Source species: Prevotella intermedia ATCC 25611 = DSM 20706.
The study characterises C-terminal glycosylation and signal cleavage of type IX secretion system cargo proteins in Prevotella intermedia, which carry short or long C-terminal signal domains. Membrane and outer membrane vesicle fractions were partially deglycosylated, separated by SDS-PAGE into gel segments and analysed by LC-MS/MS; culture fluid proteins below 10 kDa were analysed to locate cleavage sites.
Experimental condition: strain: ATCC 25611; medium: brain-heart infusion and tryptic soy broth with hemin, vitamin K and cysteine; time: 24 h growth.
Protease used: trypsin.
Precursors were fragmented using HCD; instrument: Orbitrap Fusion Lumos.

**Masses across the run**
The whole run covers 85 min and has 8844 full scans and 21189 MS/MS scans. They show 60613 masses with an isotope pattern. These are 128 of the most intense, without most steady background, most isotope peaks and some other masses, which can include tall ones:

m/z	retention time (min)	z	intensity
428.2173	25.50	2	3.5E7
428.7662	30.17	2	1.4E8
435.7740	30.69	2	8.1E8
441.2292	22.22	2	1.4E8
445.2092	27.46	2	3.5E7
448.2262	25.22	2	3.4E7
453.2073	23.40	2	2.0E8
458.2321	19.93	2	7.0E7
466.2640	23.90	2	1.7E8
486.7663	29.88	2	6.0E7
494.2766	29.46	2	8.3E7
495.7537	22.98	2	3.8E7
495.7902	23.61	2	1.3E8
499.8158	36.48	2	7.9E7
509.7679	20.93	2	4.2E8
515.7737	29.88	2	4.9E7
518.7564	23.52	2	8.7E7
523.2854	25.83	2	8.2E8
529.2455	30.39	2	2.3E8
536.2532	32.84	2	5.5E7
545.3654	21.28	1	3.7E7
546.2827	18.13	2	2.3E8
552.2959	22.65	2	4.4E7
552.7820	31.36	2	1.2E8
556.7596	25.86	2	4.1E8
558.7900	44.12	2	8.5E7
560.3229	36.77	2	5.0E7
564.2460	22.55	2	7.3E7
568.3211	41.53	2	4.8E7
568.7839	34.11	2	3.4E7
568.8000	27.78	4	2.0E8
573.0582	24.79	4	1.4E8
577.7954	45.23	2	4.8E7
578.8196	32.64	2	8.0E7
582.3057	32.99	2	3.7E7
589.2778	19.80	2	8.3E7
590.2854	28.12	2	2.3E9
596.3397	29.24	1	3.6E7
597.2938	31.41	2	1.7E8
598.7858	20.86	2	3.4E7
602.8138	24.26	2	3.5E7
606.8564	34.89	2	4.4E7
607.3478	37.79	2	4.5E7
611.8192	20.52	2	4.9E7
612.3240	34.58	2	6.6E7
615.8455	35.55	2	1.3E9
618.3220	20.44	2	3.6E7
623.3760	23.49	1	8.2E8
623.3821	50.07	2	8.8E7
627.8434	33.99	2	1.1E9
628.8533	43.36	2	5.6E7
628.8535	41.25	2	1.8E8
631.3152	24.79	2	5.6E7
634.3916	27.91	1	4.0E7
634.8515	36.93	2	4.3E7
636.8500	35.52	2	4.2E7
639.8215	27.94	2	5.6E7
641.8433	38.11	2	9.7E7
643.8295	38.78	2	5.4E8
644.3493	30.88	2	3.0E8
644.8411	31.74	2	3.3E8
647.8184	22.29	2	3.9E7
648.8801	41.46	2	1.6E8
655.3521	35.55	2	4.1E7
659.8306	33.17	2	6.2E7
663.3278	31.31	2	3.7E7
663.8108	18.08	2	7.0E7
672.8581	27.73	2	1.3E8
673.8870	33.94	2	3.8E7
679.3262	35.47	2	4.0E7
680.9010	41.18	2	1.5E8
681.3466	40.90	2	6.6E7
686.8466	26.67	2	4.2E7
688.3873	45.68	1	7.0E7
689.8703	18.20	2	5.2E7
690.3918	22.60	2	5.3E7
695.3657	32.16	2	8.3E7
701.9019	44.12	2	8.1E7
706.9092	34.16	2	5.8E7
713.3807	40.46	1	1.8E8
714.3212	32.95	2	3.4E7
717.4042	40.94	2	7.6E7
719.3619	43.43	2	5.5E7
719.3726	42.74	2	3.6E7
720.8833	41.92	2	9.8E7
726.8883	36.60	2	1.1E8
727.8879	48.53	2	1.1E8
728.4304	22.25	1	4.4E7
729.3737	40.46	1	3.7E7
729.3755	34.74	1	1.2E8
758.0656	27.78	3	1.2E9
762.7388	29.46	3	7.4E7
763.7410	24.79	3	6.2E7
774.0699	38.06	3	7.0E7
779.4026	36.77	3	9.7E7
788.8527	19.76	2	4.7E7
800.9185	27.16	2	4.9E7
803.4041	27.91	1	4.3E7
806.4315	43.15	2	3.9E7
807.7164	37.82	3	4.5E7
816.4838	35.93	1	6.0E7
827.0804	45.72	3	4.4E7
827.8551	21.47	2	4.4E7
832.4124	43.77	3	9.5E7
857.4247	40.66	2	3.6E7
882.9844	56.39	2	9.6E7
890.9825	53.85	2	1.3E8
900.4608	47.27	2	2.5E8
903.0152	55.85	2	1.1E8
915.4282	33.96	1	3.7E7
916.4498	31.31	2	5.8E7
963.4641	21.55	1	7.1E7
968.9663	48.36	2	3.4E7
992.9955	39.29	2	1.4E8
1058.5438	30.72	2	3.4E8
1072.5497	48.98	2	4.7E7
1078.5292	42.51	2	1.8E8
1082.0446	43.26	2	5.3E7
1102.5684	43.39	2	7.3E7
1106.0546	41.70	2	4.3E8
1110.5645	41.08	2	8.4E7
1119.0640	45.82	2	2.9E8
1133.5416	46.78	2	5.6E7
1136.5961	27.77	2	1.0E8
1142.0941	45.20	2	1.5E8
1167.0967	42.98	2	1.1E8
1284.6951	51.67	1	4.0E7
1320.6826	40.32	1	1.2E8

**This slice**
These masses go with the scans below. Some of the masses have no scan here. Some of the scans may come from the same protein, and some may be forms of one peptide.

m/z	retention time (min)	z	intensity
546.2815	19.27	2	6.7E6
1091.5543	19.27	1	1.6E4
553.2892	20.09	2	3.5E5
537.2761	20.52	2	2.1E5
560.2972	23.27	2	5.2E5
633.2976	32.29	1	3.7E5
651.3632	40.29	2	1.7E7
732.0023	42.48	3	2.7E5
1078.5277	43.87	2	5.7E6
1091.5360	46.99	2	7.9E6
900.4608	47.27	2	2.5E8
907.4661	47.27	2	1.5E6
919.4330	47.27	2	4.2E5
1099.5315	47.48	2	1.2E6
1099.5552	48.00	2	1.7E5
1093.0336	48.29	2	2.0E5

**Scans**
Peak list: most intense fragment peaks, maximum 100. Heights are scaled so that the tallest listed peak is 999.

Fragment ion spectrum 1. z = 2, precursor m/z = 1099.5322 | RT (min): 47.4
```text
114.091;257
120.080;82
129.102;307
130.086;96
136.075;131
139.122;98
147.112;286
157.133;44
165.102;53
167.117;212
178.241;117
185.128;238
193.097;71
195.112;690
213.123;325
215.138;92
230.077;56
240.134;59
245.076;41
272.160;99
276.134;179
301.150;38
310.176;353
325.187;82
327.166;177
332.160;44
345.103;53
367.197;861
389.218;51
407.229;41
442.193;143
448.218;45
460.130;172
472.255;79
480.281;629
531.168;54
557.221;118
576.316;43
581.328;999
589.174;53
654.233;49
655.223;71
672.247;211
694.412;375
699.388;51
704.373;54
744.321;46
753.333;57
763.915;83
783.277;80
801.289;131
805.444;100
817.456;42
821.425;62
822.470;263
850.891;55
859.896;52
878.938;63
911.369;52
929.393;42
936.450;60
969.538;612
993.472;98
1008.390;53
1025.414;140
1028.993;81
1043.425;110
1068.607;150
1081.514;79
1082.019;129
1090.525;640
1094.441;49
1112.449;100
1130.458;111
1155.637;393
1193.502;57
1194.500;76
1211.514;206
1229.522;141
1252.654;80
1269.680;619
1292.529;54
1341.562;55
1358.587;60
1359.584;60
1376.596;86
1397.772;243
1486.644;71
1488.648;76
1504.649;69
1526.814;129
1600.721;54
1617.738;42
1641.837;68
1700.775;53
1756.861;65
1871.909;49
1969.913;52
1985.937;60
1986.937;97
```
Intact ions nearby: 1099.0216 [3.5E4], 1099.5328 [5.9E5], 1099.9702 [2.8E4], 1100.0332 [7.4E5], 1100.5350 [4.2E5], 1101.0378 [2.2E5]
Identified fragments: y5 (581.328), y3 (367.197), b2-H2O (195.112), prec-H2O²⁺ (1090.525), y4 (480.281), y11 (1269.680), y8 (969.538), y10 (1155.637), y6 (694.412), y2 (310.176), b2 (213.123), y1-H2O (129.102), y1 (147.112), y7 (822.470), a1 (114.091), y12 (1397.772), a2 (185.128), b6 (672.247), b11-H2O (1211.514), int FQ (276.134), b3 (327.166), int NDDD (460.130), y9 (1068.607), b4 (442.193), b11 (1229.522), b9-H2O (1025.414), b7 (801.289), immonium Y (136.075), y13 (1526.814), b5 (557.221), b10 (1130.458), b9 (1043.425), b10-H2O (1112.449), y7-NH3 (805.444), int TLG (272.160), y17²⁺ (993.472), y17 M+1 (1986.937), y1-NH3 (130.086), int IT (215.138), b12 (1376.596), y13²⁺ (763.915), immonium F (120.080), y18²⁺ (1028.993), y11-NH3 (1252.654), b7-H2O (783.277), b13-H2O (1486.644), b6-NH3 (655.223), b13 (1504.649), y14 (1641.837), y15 (1756.861), y15²⁺ (878.938), y14²⁺ (821.425), b12-H2O M+1 (1359.584), b12-H2O (1358.587), y17 (1985.937), y16²⁺ (936.450), int ND (230.077), b15-H2O²⁺ (850.891), b14-NH3 (1600.721), int NDD (345.103), b15-H2O (1700.775), b8-H2O (911.369), b15²⁺ (859.896), y12²⁺ (699.388), int FQI (389.218), b6-H2O (654.233), y16 (1871.909), b13-NH3²⁺ (744.321), int NSVF (448.218), b14 (1617.738), int DE (245.076), int NSV (301.150)
Proposed sequence: (+42.01)-VANDDDEKNSVFQITLGYK
Match confidence: 0.50
Also possible: other, 0.50
Source protein: a variant or close relative of Outer membrane protein beta-barrel domain-containing protein (CTM58_12550, A0A2M8TRG4), if the peptide is right

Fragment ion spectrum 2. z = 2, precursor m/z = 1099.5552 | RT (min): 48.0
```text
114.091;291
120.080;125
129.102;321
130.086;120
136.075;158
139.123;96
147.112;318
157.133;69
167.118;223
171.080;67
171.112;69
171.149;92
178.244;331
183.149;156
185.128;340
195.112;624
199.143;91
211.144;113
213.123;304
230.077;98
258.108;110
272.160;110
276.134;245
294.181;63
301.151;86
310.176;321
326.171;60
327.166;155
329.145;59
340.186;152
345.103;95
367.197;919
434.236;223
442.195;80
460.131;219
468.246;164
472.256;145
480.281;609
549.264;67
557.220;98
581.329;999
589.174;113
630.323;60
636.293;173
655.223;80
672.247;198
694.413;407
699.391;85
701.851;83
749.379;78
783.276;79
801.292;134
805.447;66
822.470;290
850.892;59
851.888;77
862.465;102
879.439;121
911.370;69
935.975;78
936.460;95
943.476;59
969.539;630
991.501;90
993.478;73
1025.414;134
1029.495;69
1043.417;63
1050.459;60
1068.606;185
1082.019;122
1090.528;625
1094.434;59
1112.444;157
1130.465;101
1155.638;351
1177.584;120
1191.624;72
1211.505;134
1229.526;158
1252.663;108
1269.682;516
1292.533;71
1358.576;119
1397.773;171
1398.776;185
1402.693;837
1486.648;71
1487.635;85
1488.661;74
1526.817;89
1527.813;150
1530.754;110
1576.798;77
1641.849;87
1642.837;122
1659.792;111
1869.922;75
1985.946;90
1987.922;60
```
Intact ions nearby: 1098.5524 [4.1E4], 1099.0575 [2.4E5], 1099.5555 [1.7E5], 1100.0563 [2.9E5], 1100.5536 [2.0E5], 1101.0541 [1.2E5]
Identified fragments: none
Proposed sequence: no reliable match

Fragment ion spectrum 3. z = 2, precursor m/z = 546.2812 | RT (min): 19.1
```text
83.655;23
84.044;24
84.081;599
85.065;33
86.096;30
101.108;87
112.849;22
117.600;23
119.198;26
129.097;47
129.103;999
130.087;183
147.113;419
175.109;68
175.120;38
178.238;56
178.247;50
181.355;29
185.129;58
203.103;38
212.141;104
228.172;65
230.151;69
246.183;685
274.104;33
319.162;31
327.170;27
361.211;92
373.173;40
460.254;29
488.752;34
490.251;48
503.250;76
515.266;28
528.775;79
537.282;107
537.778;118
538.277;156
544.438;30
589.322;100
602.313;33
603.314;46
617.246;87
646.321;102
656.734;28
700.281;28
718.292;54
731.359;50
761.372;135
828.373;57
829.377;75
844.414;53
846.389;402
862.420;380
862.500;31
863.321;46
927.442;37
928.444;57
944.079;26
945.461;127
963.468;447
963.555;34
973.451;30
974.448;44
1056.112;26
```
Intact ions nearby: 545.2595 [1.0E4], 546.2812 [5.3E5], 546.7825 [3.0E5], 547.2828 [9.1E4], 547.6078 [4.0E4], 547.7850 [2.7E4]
Identified fragments: y1-H2O (129.103), y2 (246.183), immonium K-NH3 (84.081), y9 (963.468), y1 (147.113), b8 (846.389), y8 (862.420), y1-NH3 (130.087), y7 (761.372), b9 (945.461), prec-H2O²⁺ (537.282), b2-H2O (212.141), y5 (589.322), y3 (361.211), a1 (101.108), b5 (503.250), b2 (230.151), int TT-CO (175.109), y2-H2O (228.172), b8-H2O (828.373), y8-H2O (844.414), b7 (731.359), y4 (490.251), int TGDV (373.173), int TT (203.103), b9-H2O (927.442), b6 (602.313), int TGD (274.104), immonium E-H2O (84.044)
Proposed sequence: KTTGDVEDVK
Match confidence: 0.99
Source protein: a variant or close relative of Outer membrane protein beta-barrel domain-containing protein (CTM58_12550, A0A2M8TRG4)

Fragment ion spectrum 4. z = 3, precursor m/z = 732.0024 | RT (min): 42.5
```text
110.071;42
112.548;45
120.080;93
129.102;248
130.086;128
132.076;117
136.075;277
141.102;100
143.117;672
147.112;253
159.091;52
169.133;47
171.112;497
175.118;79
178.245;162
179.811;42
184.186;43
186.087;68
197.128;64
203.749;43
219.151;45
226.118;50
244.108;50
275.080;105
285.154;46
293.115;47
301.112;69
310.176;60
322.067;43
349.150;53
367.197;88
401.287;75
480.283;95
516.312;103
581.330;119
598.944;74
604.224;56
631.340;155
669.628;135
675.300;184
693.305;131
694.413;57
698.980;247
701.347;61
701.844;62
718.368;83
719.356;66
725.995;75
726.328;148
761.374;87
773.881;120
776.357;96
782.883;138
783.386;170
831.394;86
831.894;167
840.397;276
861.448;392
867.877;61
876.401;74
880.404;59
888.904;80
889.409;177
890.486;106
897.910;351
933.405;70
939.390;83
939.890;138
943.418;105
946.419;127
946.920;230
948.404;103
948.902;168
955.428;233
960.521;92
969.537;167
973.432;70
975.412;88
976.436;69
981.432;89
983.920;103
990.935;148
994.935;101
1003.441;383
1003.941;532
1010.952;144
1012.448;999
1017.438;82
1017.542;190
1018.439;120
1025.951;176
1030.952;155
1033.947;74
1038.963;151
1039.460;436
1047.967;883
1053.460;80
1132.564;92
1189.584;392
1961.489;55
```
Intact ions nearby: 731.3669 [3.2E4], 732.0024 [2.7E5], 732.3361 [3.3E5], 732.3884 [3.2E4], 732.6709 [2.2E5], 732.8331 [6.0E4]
Identified fragments: y17²⁺ (1012.448), y18²⁺ (1047.967), a2 (143.117), y17-NH3²⁺ (1003.941), b2 (171.112), y18-NH3²⁺ (1039.460), y17-H2O²⁺ (1003.441), y15²⁺ (897.910), immonium Y (136.075), y14²⁺ (840.397), y1 (147.112), y1-H2O (129.102), y18³⁺ (698.980), y16²⁺ (955.428), y16-NH3²⁺ (946.920), y17³⁺ (675.300), y15-NH3²⁺ (889.409), y13²⁺ M+1 (783.386), y8 (969.537), y14-NH3²⁺ (831.894), y18-H2O²⁺ (1038.963), prec-NH3³⁺ (726.328), y13²⁺ (782.883), y1-NH3 (130.086), y16-H2O²⁺ (946.419), y13-H2O²⁺ (773.881), y5 (581.330), y4 (480.283), immonium F (120.080), y3 (367.197), y14-H2O²⁺ (831.394), y15-H2O²⁺ (888.904), prec-H2O³⁺ (725.995), int AND (301.112), int AN (186.087), y2 (310.176), y6 (694.413), b11-H2O²⁺ (604.224), b3 (285.154)
Proposed sequence: VANDDDEKNSVFQITLGYK with a calcium ion in place of two protons (+37.947 Da) (unlocalised)
Match confidence: 0.90
Source protein: a variant or close relative of Outer membrane protein beta-barrel domain-containing protein (CTM58_12550, A0A2M8TRG4)

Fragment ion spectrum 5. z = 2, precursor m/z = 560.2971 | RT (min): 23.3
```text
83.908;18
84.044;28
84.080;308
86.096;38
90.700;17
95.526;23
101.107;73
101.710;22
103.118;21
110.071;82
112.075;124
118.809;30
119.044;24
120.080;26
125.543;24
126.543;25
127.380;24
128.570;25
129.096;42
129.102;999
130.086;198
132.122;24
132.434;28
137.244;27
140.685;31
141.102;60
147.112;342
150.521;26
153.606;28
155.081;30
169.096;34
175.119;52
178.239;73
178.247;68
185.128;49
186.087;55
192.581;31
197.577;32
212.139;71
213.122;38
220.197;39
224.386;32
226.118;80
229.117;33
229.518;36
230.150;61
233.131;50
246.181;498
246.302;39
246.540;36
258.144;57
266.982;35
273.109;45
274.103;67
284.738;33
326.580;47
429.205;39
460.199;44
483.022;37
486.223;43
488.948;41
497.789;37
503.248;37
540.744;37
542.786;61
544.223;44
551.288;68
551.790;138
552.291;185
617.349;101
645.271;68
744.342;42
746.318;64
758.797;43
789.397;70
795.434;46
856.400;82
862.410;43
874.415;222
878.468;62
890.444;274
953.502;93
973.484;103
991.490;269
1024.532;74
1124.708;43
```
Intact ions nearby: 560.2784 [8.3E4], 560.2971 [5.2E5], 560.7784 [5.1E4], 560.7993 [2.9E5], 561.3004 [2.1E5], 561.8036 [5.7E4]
Identified fragments: none
Proposed sequence: unknown

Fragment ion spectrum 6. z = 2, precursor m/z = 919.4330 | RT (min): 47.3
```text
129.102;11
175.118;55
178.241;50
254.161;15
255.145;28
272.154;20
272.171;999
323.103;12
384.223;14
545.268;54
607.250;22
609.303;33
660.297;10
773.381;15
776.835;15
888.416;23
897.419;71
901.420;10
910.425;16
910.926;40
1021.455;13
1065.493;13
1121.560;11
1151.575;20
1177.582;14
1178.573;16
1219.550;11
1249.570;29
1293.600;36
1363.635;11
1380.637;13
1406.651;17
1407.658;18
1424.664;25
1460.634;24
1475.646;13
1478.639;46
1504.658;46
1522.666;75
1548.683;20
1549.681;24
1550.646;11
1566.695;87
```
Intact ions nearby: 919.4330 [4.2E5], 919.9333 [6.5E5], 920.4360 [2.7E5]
Identified fragments: y2 (272.171), b15 (1566.695), y1 (175.118), y5 (545.268), prec-NH3²⁺ (910.926), b12 (1293.600), y2-NH3 (255.145), b15-NH3 (1549.681), b15-H2O (1548.683), b11 (1178.573), prec-H2O²⁺ (910.425), y2-H2O (254.161), y7 (773.381), b4 (384.223), b10 (1065.493), a2 (129.102), y6 (660.297)
Proposed sequence: VGLNISNITDIDGTDPR + a calcium ion in place of two protons (+37.947 Da) (site open)
Match confidence: 0.40
Also possible: other, 0.60
Source protein: Outer membrane protein beta-barrel domain-containing protein (CTM58_12550, A0A2M8TRG4), if the peptide is right

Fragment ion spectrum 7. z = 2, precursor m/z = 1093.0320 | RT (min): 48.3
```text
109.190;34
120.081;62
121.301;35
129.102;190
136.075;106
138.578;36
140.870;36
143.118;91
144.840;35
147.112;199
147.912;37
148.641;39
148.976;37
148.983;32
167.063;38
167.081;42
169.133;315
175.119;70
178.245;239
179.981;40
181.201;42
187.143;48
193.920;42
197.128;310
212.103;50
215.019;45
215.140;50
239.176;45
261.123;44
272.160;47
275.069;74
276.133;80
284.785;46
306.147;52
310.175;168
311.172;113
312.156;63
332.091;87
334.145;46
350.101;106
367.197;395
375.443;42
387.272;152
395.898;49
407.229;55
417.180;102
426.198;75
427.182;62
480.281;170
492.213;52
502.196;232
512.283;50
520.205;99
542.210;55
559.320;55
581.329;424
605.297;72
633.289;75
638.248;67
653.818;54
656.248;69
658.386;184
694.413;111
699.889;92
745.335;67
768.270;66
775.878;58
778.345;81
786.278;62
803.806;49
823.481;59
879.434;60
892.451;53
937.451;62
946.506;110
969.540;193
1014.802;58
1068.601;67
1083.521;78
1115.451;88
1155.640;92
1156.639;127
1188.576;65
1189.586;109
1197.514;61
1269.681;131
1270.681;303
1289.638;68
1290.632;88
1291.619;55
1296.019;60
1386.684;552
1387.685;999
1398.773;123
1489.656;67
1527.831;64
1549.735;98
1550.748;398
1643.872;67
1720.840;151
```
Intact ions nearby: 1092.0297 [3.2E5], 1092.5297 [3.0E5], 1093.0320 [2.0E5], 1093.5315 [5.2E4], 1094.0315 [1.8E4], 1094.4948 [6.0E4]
Identified fragments: y5 (581.329), y3 (367.197), y1 (147.112), y8 (969.540), y1-H2O (129.102), y4 (480.281), y2 (310.175), y11 (1269.681), y10 M+1 (1156.639), y6 (694.413), immonium Y (136.075), y10 (1155.640), y9 (1068.601), immonium F (120.081)
Proposed sequence: VVDDDDEKNSVFQITLGYK
Match confidence: 0.99
Source protein: a variant or close relative of Outer membrane protein beta-barrel domain-containing protein (CTM58_12550, A0A2M8TRG4)

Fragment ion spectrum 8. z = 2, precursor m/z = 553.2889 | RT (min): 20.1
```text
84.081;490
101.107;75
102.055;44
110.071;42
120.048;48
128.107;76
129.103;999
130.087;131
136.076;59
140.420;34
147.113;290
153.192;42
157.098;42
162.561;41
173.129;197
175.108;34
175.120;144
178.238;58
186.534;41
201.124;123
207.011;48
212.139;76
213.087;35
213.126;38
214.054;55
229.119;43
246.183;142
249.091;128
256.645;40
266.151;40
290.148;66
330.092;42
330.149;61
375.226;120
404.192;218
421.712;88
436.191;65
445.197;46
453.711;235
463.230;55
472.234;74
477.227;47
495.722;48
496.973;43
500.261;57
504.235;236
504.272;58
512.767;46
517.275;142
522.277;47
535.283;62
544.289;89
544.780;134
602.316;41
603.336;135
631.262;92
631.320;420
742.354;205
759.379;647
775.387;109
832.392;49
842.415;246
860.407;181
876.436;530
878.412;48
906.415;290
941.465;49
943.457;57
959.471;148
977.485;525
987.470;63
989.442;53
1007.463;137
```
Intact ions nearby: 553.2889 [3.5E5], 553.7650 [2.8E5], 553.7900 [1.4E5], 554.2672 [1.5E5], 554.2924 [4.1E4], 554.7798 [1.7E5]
Identified fragments: none
Proposed sequence: unknown

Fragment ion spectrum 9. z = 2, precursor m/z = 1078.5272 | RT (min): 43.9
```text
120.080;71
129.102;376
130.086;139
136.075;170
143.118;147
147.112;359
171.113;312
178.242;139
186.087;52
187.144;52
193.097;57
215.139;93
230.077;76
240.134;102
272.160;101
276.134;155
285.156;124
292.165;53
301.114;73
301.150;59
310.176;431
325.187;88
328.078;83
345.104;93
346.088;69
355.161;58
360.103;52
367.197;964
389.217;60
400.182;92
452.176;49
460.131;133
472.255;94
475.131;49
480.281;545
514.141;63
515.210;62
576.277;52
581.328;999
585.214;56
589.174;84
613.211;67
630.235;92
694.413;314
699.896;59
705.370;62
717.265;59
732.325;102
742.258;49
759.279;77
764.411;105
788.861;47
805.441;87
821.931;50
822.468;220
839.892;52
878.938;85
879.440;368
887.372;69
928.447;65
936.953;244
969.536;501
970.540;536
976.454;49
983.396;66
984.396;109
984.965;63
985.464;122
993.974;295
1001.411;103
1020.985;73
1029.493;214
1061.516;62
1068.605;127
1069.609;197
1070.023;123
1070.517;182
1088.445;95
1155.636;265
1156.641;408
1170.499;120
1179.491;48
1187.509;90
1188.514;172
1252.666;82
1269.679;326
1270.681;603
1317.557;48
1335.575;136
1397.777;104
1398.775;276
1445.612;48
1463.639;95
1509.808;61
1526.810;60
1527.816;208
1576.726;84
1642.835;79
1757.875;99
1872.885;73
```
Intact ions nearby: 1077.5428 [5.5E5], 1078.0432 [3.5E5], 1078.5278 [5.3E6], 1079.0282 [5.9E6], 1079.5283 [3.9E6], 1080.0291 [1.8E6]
Compared with scan 4, this peptide measures about 37.95 Da lighter. The peaks in common include scan 4's b3, y1, y2, y3, y4, y5, y6 and y8. Shifted by that mass, divided by the ion's charge: scan 4's y15²⁺ to 878.938.
Identified fragments: y5 (581.328), y3 (367.197), y4 (480.281), y8 M+1 (970.540), y8 (969.536), y2 (310.176), y1-H2O (129.102), y1 (147.112), y11 (1269.679), y6 (694.413), b2 (171.113), y10 (1155.636), y7 (822.468), prec-NH3²⁺ M+1 (1070.517), immonium Y (136.075), int FQ (276.134), a2 (143.118), y1-NH3 (130.086), int NDDD (460.131), y9 (1068.605), b3 (285.156), prec-NH3²⁺ (1070.023), y17-NH3²⁺ M+1 (985.464), b11-NH3 (1170.499), b9-NH3 (984.396), y12 (1397.777), b9 (1001.411), int TLG (272.160), b10 (1088.445), int NDD (345.104), int IT (215.139), b4 (400.182), b6 (630.235), b11 (1187.509), y7-NH3 (805.441), y15²⁺ (878.938), y11-NH3 (1252.666), b7 (759.279), int ND (230.077), int AND (301.114), immonium F (120.080), int DDD (346.088), b8 (887.372), b6-NH3 (613.211), b9-H2O (983.396), y17-NH3²⁺ (984.965), b5 (515.210), y13 (1526.810), int FQI (389.217), int NSV (301.150), y2-H2O (292.165), int DDE (360.103), int AN (186.087), int IT-CO (187.144), b7-NH3 (742.258), int DDDE (475.131), b13-NH3 (1445.612), b12-NH3 (1317.557)
Proposed sequence: VANDDDEKNSVFQITLGYK
Match confidence: 0.99
Source protein: a variant or close relative of Outer membrane protein beta-barrel domain-containing protein (CTM58_12550, A0A2M8TRG4)

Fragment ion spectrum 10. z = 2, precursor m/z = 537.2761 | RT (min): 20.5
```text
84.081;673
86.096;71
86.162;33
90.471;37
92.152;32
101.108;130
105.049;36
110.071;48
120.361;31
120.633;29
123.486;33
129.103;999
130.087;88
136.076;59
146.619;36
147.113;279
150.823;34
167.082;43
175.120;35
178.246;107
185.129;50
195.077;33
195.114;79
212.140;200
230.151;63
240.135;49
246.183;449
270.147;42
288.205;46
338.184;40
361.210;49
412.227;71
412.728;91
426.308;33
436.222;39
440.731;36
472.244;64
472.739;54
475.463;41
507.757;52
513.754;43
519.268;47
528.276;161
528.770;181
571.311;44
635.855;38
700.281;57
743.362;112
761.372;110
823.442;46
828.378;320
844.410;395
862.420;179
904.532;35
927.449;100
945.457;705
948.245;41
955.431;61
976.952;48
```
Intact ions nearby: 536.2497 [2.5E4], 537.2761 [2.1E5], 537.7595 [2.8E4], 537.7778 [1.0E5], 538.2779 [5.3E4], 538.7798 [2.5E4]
Against scan 3, the neutral mass is about 18.01 Da lighter. Shared peaks include that scan's b2, y1, y2 and y3. Moved by the same mass: scan 3's b8 to 828.378, b9 to 927.449, y4 to 472.244, y5 to 571.311, y7 to 743.362.
Identified fragments: y1-H2O (129.103), y9 (945.457), immonium K-NH3 (84.081), y2 (246.183), y8 (844.410), b8 (828.378), y1 (147.113), b2-H2O (212.140), prec-NH3²⁺ (528.770), prec-H2O²⁺ (528.276), a1 (101.108), y7 (743.362), b9 (927.449), y1-NH3 (130.087), y4 (472.244), b2 (230.151), y3 (361.210), y5 (571.311)
Proposed sequence: KTTGDVE(-18.01)DVK
Match confidence: 0.75
Also possible: KTTGDVED(-18.01)VK, 0.05; other, 0.20
Source protein: a variant or close relative of Outer membrane protein beta-barrel domain-containing protein (CTM58_12550, A0A2M8TRG4), if the peptide is right

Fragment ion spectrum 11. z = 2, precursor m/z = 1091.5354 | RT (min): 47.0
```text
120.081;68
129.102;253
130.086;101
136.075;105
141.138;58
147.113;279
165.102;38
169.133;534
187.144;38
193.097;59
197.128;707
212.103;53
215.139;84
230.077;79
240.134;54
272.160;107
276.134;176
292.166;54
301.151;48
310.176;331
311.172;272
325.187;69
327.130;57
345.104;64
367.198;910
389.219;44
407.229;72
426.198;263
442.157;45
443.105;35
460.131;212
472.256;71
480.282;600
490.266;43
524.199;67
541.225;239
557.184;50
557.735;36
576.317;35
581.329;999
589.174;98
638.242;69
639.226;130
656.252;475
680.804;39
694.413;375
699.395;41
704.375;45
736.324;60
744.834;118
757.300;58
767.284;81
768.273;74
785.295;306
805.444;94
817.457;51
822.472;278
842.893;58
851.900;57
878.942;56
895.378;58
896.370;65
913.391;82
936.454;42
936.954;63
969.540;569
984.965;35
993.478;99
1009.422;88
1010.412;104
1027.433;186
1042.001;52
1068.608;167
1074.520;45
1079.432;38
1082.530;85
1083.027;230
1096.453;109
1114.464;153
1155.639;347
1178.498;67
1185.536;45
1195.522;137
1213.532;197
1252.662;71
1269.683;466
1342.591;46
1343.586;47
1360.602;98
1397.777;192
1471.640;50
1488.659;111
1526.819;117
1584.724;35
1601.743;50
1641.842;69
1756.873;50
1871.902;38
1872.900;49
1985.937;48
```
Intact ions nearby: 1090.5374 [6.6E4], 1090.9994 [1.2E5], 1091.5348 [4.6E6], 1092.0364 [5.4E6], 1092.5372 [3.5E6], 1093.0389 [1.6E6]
Identified fragments: none
Proposed sequence: not identified

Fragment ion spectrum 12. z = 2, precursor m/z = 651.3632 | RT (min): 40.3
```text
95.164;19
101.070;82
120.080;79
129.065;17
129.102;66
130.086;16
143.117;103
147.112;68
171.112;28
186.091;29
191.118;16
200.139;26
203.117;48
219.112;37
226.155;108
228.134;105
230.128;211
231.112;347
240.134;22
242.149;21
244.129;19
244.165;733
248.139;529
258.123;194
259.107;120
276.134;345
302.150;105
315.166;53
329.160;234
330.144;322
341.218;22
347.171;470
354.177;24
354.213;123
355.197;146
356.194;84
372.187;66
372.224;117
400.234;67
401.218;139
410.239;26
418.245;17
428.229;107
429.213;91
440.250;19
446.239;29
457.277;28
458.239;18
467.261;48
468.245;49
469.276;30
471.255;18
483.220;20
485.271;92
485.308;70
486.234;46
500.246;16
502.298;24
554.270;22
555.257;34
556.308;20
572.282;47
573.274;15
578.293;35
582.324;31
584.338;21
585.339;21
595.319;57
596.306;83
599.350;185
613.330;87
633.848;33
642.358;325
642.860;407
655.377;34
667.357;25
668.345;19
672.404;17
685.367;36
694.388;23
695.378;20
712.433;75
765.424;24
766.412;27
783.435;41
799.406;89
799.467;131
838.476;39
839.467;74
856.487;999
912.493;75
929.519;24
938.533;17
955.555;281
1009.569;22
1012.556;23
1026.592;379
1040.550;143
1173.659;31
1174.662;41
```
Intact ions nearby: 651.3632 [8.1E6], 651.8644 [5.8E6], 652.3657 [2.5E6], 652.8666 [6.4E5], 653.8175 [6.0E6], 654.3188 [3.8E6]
Identified fragments: y8 (856.487), y2 (244.165), a2 (248.139), b3 (347.171), prec-H2O²⁺ M+1 (642.860), y10 (1026.592), b2 (276.134), prec-H2O²⁺ (642.358), b3-NH3 (330.144), y9 (955.555), b3-H2O (329.160), b2-H2O (258.123), y5 (599.350), y3-NH3 (355.197), b10-H2O (1040.550), y7 (799.467), y3-H2O (354.213), b2-NH3 (259.107), y3 (372.224), y2-H2O (226.155), b4-H2O (428.229), int IN (228.134), int AV-CO (143.117), b4-NH3 (429.213), b8-H2O (799.406), int NLQ (356.194), a1 (101.070), immonium F (120.080), b9-H2O (912.493), y6 (712.433), y8-NH3 (839.467), y4 (485.308), y1 (147.112), y7²⁺ (400.234), y1-H2O (129.102), int GSIN (372.187), int SIN (315.166), b6-H2O (572.282), b5-NH3 (486.234), y11 M+1 (1174.662), y8-H2O (838.476), int FA (219.112), b7-H2O (685.367), y5-NH3 (582.324), y11 (1173.659), y9-H2O²⁺ (469.276), b4 (446.239), int AV (171.112), int IN-CO (200.139), int INL (341.218), y10-NH3 (1009.569), int LQ (242.149), int VGS (244.129), a4 (418.245), y9-NH3 (938.533), y1-NH3 (130.086), int FA-CO (191.118)
Proposed sequence: QFAVGSINLQPK
Match confidence: 0.99
Source protein: Outer membrane protein beta-barrel domain-containing protein (CTM58_12550, A0A2M8TRG4)

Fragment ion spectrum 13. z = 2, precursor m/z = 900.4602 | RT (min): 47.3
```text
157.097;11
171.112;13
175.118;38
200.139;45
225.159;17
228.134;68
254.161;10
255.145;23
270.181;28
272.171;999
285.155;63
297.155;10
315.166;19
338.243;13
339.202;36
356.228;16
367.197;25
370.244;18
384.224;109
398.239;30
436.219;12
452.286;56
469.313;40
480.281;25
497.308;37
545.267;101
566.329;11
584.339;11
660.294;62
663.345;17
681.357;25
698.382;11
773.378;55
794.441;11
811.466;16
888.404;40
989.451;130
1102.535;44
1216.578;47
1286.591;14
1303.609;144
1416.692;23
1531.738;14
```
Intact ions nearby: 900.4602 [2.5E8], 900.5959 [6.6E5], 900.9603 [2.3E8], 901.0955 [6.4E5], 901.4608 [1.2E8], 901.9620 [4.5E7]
Identified fragments: y2 (272.171), y12 (1303.609), y9 (989.451), b4 (384.224), y5 (545.267), int LN (228.134), int GLN (285.155), y6 (660.294), y7 (773.378), y11 (1216.578), int LN-CO (200.139), y10 (1102.535), y8 (888.404), a5 (469.313), y1 (175.118), b5 (497.308), int GLNI (398.239), b3 (270.181), b7-NH3 (681.357), b5-NH3 (480.281), b4-NH3 (367.197), y13 (1416.692), y2-NH3 (255.145), int NIS (315.166), b8 (811.466), a4 (356.228), y12-NH3 (1286.591), int GL (171.112), b6-H2O (566.329), b2 (157.097), b8-NH3 (794.441), b6 (584.339), b7 (698.382), y2-H2O (254.161), int NIS-H2O (297.155)
Proposed sequence: VGLNISNITDIDGTDPR
Match confidence: 0.99
Source protein: Outer membrane protein beta-barrel domain-containing protein (CTM58_12550, A0A2M8TRG4)

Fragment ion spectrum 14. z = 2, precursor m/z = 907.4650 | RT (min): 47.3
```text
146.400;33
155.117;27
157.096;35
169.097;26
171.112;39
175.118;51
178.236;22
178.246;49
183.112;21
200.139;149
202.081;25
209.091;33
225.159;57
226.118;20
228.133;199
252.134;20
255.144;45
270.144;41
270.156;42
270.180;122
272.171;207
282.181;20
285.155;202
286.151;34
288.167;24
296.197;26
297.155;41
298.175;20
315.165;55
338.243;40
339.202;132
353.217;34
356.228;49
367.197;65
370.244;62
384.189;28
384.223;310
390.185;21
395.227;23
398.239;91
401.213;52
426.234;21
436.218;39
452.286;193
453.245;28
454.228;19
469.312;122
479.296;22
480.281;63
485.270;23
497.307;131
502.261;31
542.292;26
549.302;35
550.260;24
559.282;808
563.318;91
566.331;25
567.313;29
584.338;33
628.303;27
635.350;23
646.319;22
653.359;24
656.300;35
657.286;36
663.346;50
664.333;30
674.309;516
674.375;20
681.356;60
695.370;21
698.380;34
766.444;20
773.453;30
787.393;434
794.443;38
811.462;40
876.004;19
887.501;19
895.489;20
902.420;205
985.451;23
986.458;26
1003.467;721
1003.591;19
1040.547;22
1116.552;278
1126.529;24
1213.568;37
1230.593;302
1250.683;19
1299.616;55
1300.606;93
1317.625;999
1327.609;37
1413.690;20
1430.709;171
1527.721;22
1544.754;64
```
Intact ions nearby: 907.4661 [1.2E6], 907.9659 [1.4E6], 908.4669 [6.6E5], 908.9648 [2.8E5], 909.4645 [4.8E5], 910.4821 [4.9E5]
Identified fragments: none
Proposed sequence: no reliable match

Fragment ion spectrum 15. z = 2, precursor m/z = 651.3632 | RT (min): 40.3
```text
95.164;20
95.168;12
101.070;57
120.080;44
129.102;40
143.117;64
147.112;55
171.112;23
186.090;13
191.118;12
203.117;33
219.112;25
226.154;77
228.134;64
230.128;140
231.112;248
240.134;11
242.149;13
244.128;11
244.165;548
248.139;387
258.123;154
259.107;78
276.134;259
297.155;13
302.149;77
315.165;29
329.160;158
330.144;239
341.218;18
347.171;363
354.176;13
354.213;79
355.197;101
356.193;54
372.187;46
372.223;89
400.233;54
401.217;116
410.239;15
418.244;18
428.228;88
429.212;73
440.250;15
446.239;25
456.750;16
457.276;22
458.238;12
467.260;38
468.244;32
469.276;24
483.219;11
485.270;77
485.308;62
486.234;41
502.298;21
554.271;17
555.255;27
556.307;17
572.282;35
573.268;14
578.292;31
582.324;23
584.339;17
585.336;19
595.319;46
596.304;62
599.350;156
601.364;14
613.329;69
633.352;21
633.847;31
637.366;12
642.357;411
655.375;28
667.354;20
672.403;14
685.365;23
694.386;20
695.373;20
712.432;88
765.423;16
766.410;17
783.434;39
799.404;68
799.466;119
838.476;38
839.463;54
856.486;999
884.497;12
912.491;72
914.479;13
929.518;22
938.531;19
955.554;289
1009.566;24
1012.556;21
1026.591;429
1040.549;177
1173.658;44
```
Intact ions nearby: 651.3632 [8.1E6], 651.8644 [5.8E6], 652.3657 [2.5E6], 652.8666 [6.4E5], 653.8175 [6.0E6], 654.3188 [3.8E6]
Same precursor as scan 12 and at about the same time. The peaks in common include that scan's y5, y6, y7, y7²⁺, y8, y9, y10 and y11.
Identified fragments: y8 (856.486), y2 (244.165), y10 (1026.591), prec-H2O²⁺ (642.357), a2 (248.139), b3 (347.171), y9 (955.554), b2 (276.134), b3-NH3 (330.144), b10-H2O (1040.549), b3-H2O (329.160), y5 (599.350), b2-H2O (258.123), y7 (799.466), y3-NH3 (355.197), y3 (372.223), b4-H2O (428.228), y6 (712.432), y3-H2O (354.213), b2-NH3 (259.107), y2-H2O (226.154), b4-NH3 (429.212), b9-H2O (912.491), b8-H2O (799.404), int AV-CO (143.117), int IN (228.134), y4 (485.308), a1 (101.070), y1 (147.112), int NLQ (356.193), y7²⁺ (400.233), y8-NH3 (839.463), int GSIN (372.187), y11 (1173.658), immonium F (120.080), b5-NH3 (486.234), y1-H2O (129.102), y8-H2O (838.476), b6-H2O (572.282), int SIN (315.165), b4 (446.239), int FA (219.112), y10-NH3 (1009.566), y9-H2O²⁺ (469.276), y5-NH3 (582.324), b7-H2O (685.365), int AV (171.112), y9-NH3 (938.531), a4 (418.244), int INL (341.218), b6-NH3 (573.268), int LQ (242.149), int SIN-H2O (297.155), int FA-CO (191.118), int VGS (244.128)
Proposed sequence: QFAVGSINLQPK
Match confidence: 0.99
Source protein: Outer membrane protein beta-barrel domain-containing protein (CTM58_12550, A0A2M8TRG4)

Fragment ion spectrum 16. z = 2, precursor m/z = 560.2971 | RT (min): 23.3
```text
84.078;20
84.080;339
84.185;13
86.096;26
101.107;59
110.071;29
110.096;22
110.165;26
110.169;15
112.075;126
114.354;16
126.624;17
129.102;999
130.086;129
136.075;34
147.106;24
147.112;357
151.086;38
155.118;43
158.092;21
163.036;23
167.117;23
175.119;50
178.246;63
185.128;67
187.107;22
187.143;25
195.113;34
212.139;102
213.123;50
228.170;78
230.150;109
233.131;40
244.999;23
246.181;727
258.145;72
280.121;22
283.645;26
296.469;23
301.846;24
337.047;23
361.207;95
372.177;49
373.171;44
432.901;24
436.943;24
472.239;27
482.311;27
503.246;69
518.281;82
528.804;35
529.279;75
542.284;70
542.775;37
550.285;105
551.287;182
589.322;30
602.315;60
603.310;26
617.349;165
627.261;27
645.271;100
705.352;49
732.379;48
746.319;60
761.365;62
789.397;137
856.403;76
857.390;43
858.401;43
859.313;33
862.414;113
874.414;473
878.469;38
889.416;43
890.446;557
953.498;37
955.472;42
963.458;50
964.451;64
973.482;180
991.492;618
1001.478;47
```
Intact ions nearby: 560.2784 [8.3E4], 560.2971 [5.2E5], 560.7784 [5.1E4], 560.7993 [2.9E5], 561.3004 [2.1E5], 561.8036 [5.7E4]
Identified fragments: none
Proposed sequence: no peptide assigned

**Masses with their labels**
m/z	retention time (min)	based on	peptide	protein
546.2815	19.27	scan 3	KTTGDVEDVK	a variant or close relative of Outer membrane protein beta-barrel domain-containing protein (A0A2M8TRG4)
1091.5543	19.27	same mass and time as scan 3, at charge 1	KTTGDVEDVK	a variant or close relative of Outer membrane protein beta-barrel domain-containing protein (A0A2M8TRG4)
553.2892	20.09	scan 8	unlabelled	-
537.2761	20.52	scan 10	KTTGDVE(-18.01)DVK (uncertain)	a variant or close relative of Outer membrane protein beta-barrel domain-containing protein (A0A2M8TRG4), if the peptide is right
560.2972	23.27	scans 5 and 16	unlabelled	-
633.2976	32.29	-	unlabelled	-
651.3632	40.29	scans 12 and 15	QFAVGSINLQPK	Outer membrane protein beta-barrel domain-containing protein (A0A2M8TRG4)
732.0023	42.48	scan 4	VANDDDEKNSVFQITLGYK plus a calcium ion in place of two protons (+37.947 Da), site not determined	a variant or close relative of Outer membrane protein beta-barrel domain-containing protein (A0A2M8TRG4)
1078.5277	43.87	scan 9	VANDDDEKNSVFQITLGYK	a variant or close relative of Outer membrane protein beta-barrel domain-containing protein (A0A2M8TRG4)
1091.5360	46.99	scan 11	unlabelled	-
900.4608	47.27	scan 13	VGLNISNITDIDGTDPR	Outer membrane protein beta-barrel domain-containing protein (A0A2M8TRG4)
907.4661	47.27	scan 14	unlabelled	-
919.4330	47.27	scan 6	VGLNISNITDIDGTDPR plus a calcium ion in place of two protons (+37.947 Da), site not determined (only a guess)	Outer membrane protein beta-barrel domain-containing protein (A0A2M8TRG4), if the peptide is right
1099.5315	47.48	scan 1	(+42.01)-VANDDDEKNSVFQITLGYK (only a guess)	a variant or close relative of Outer membrane protein beta-barrel domain-containing protein (A0A2M8TRG4), if the peptide is right
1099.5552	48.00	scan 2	unlabelled	-
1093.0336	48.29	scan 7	VVDDDDEKNSVFQITLGYK	a variant or close relative of Outer membrane protein beta-barrel domain-containing protein (A0A2M8TRG4)

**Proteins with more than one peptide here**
- Scans 3, 4, 7, 9, 12, 13 and 15: 5 peptides of Outer membrane protein beta-barrel domain-containing protein (CTM58_12550, A0A2M8TRG4) or of its close relatives. Scans 1, 6 and 10 may belong here too.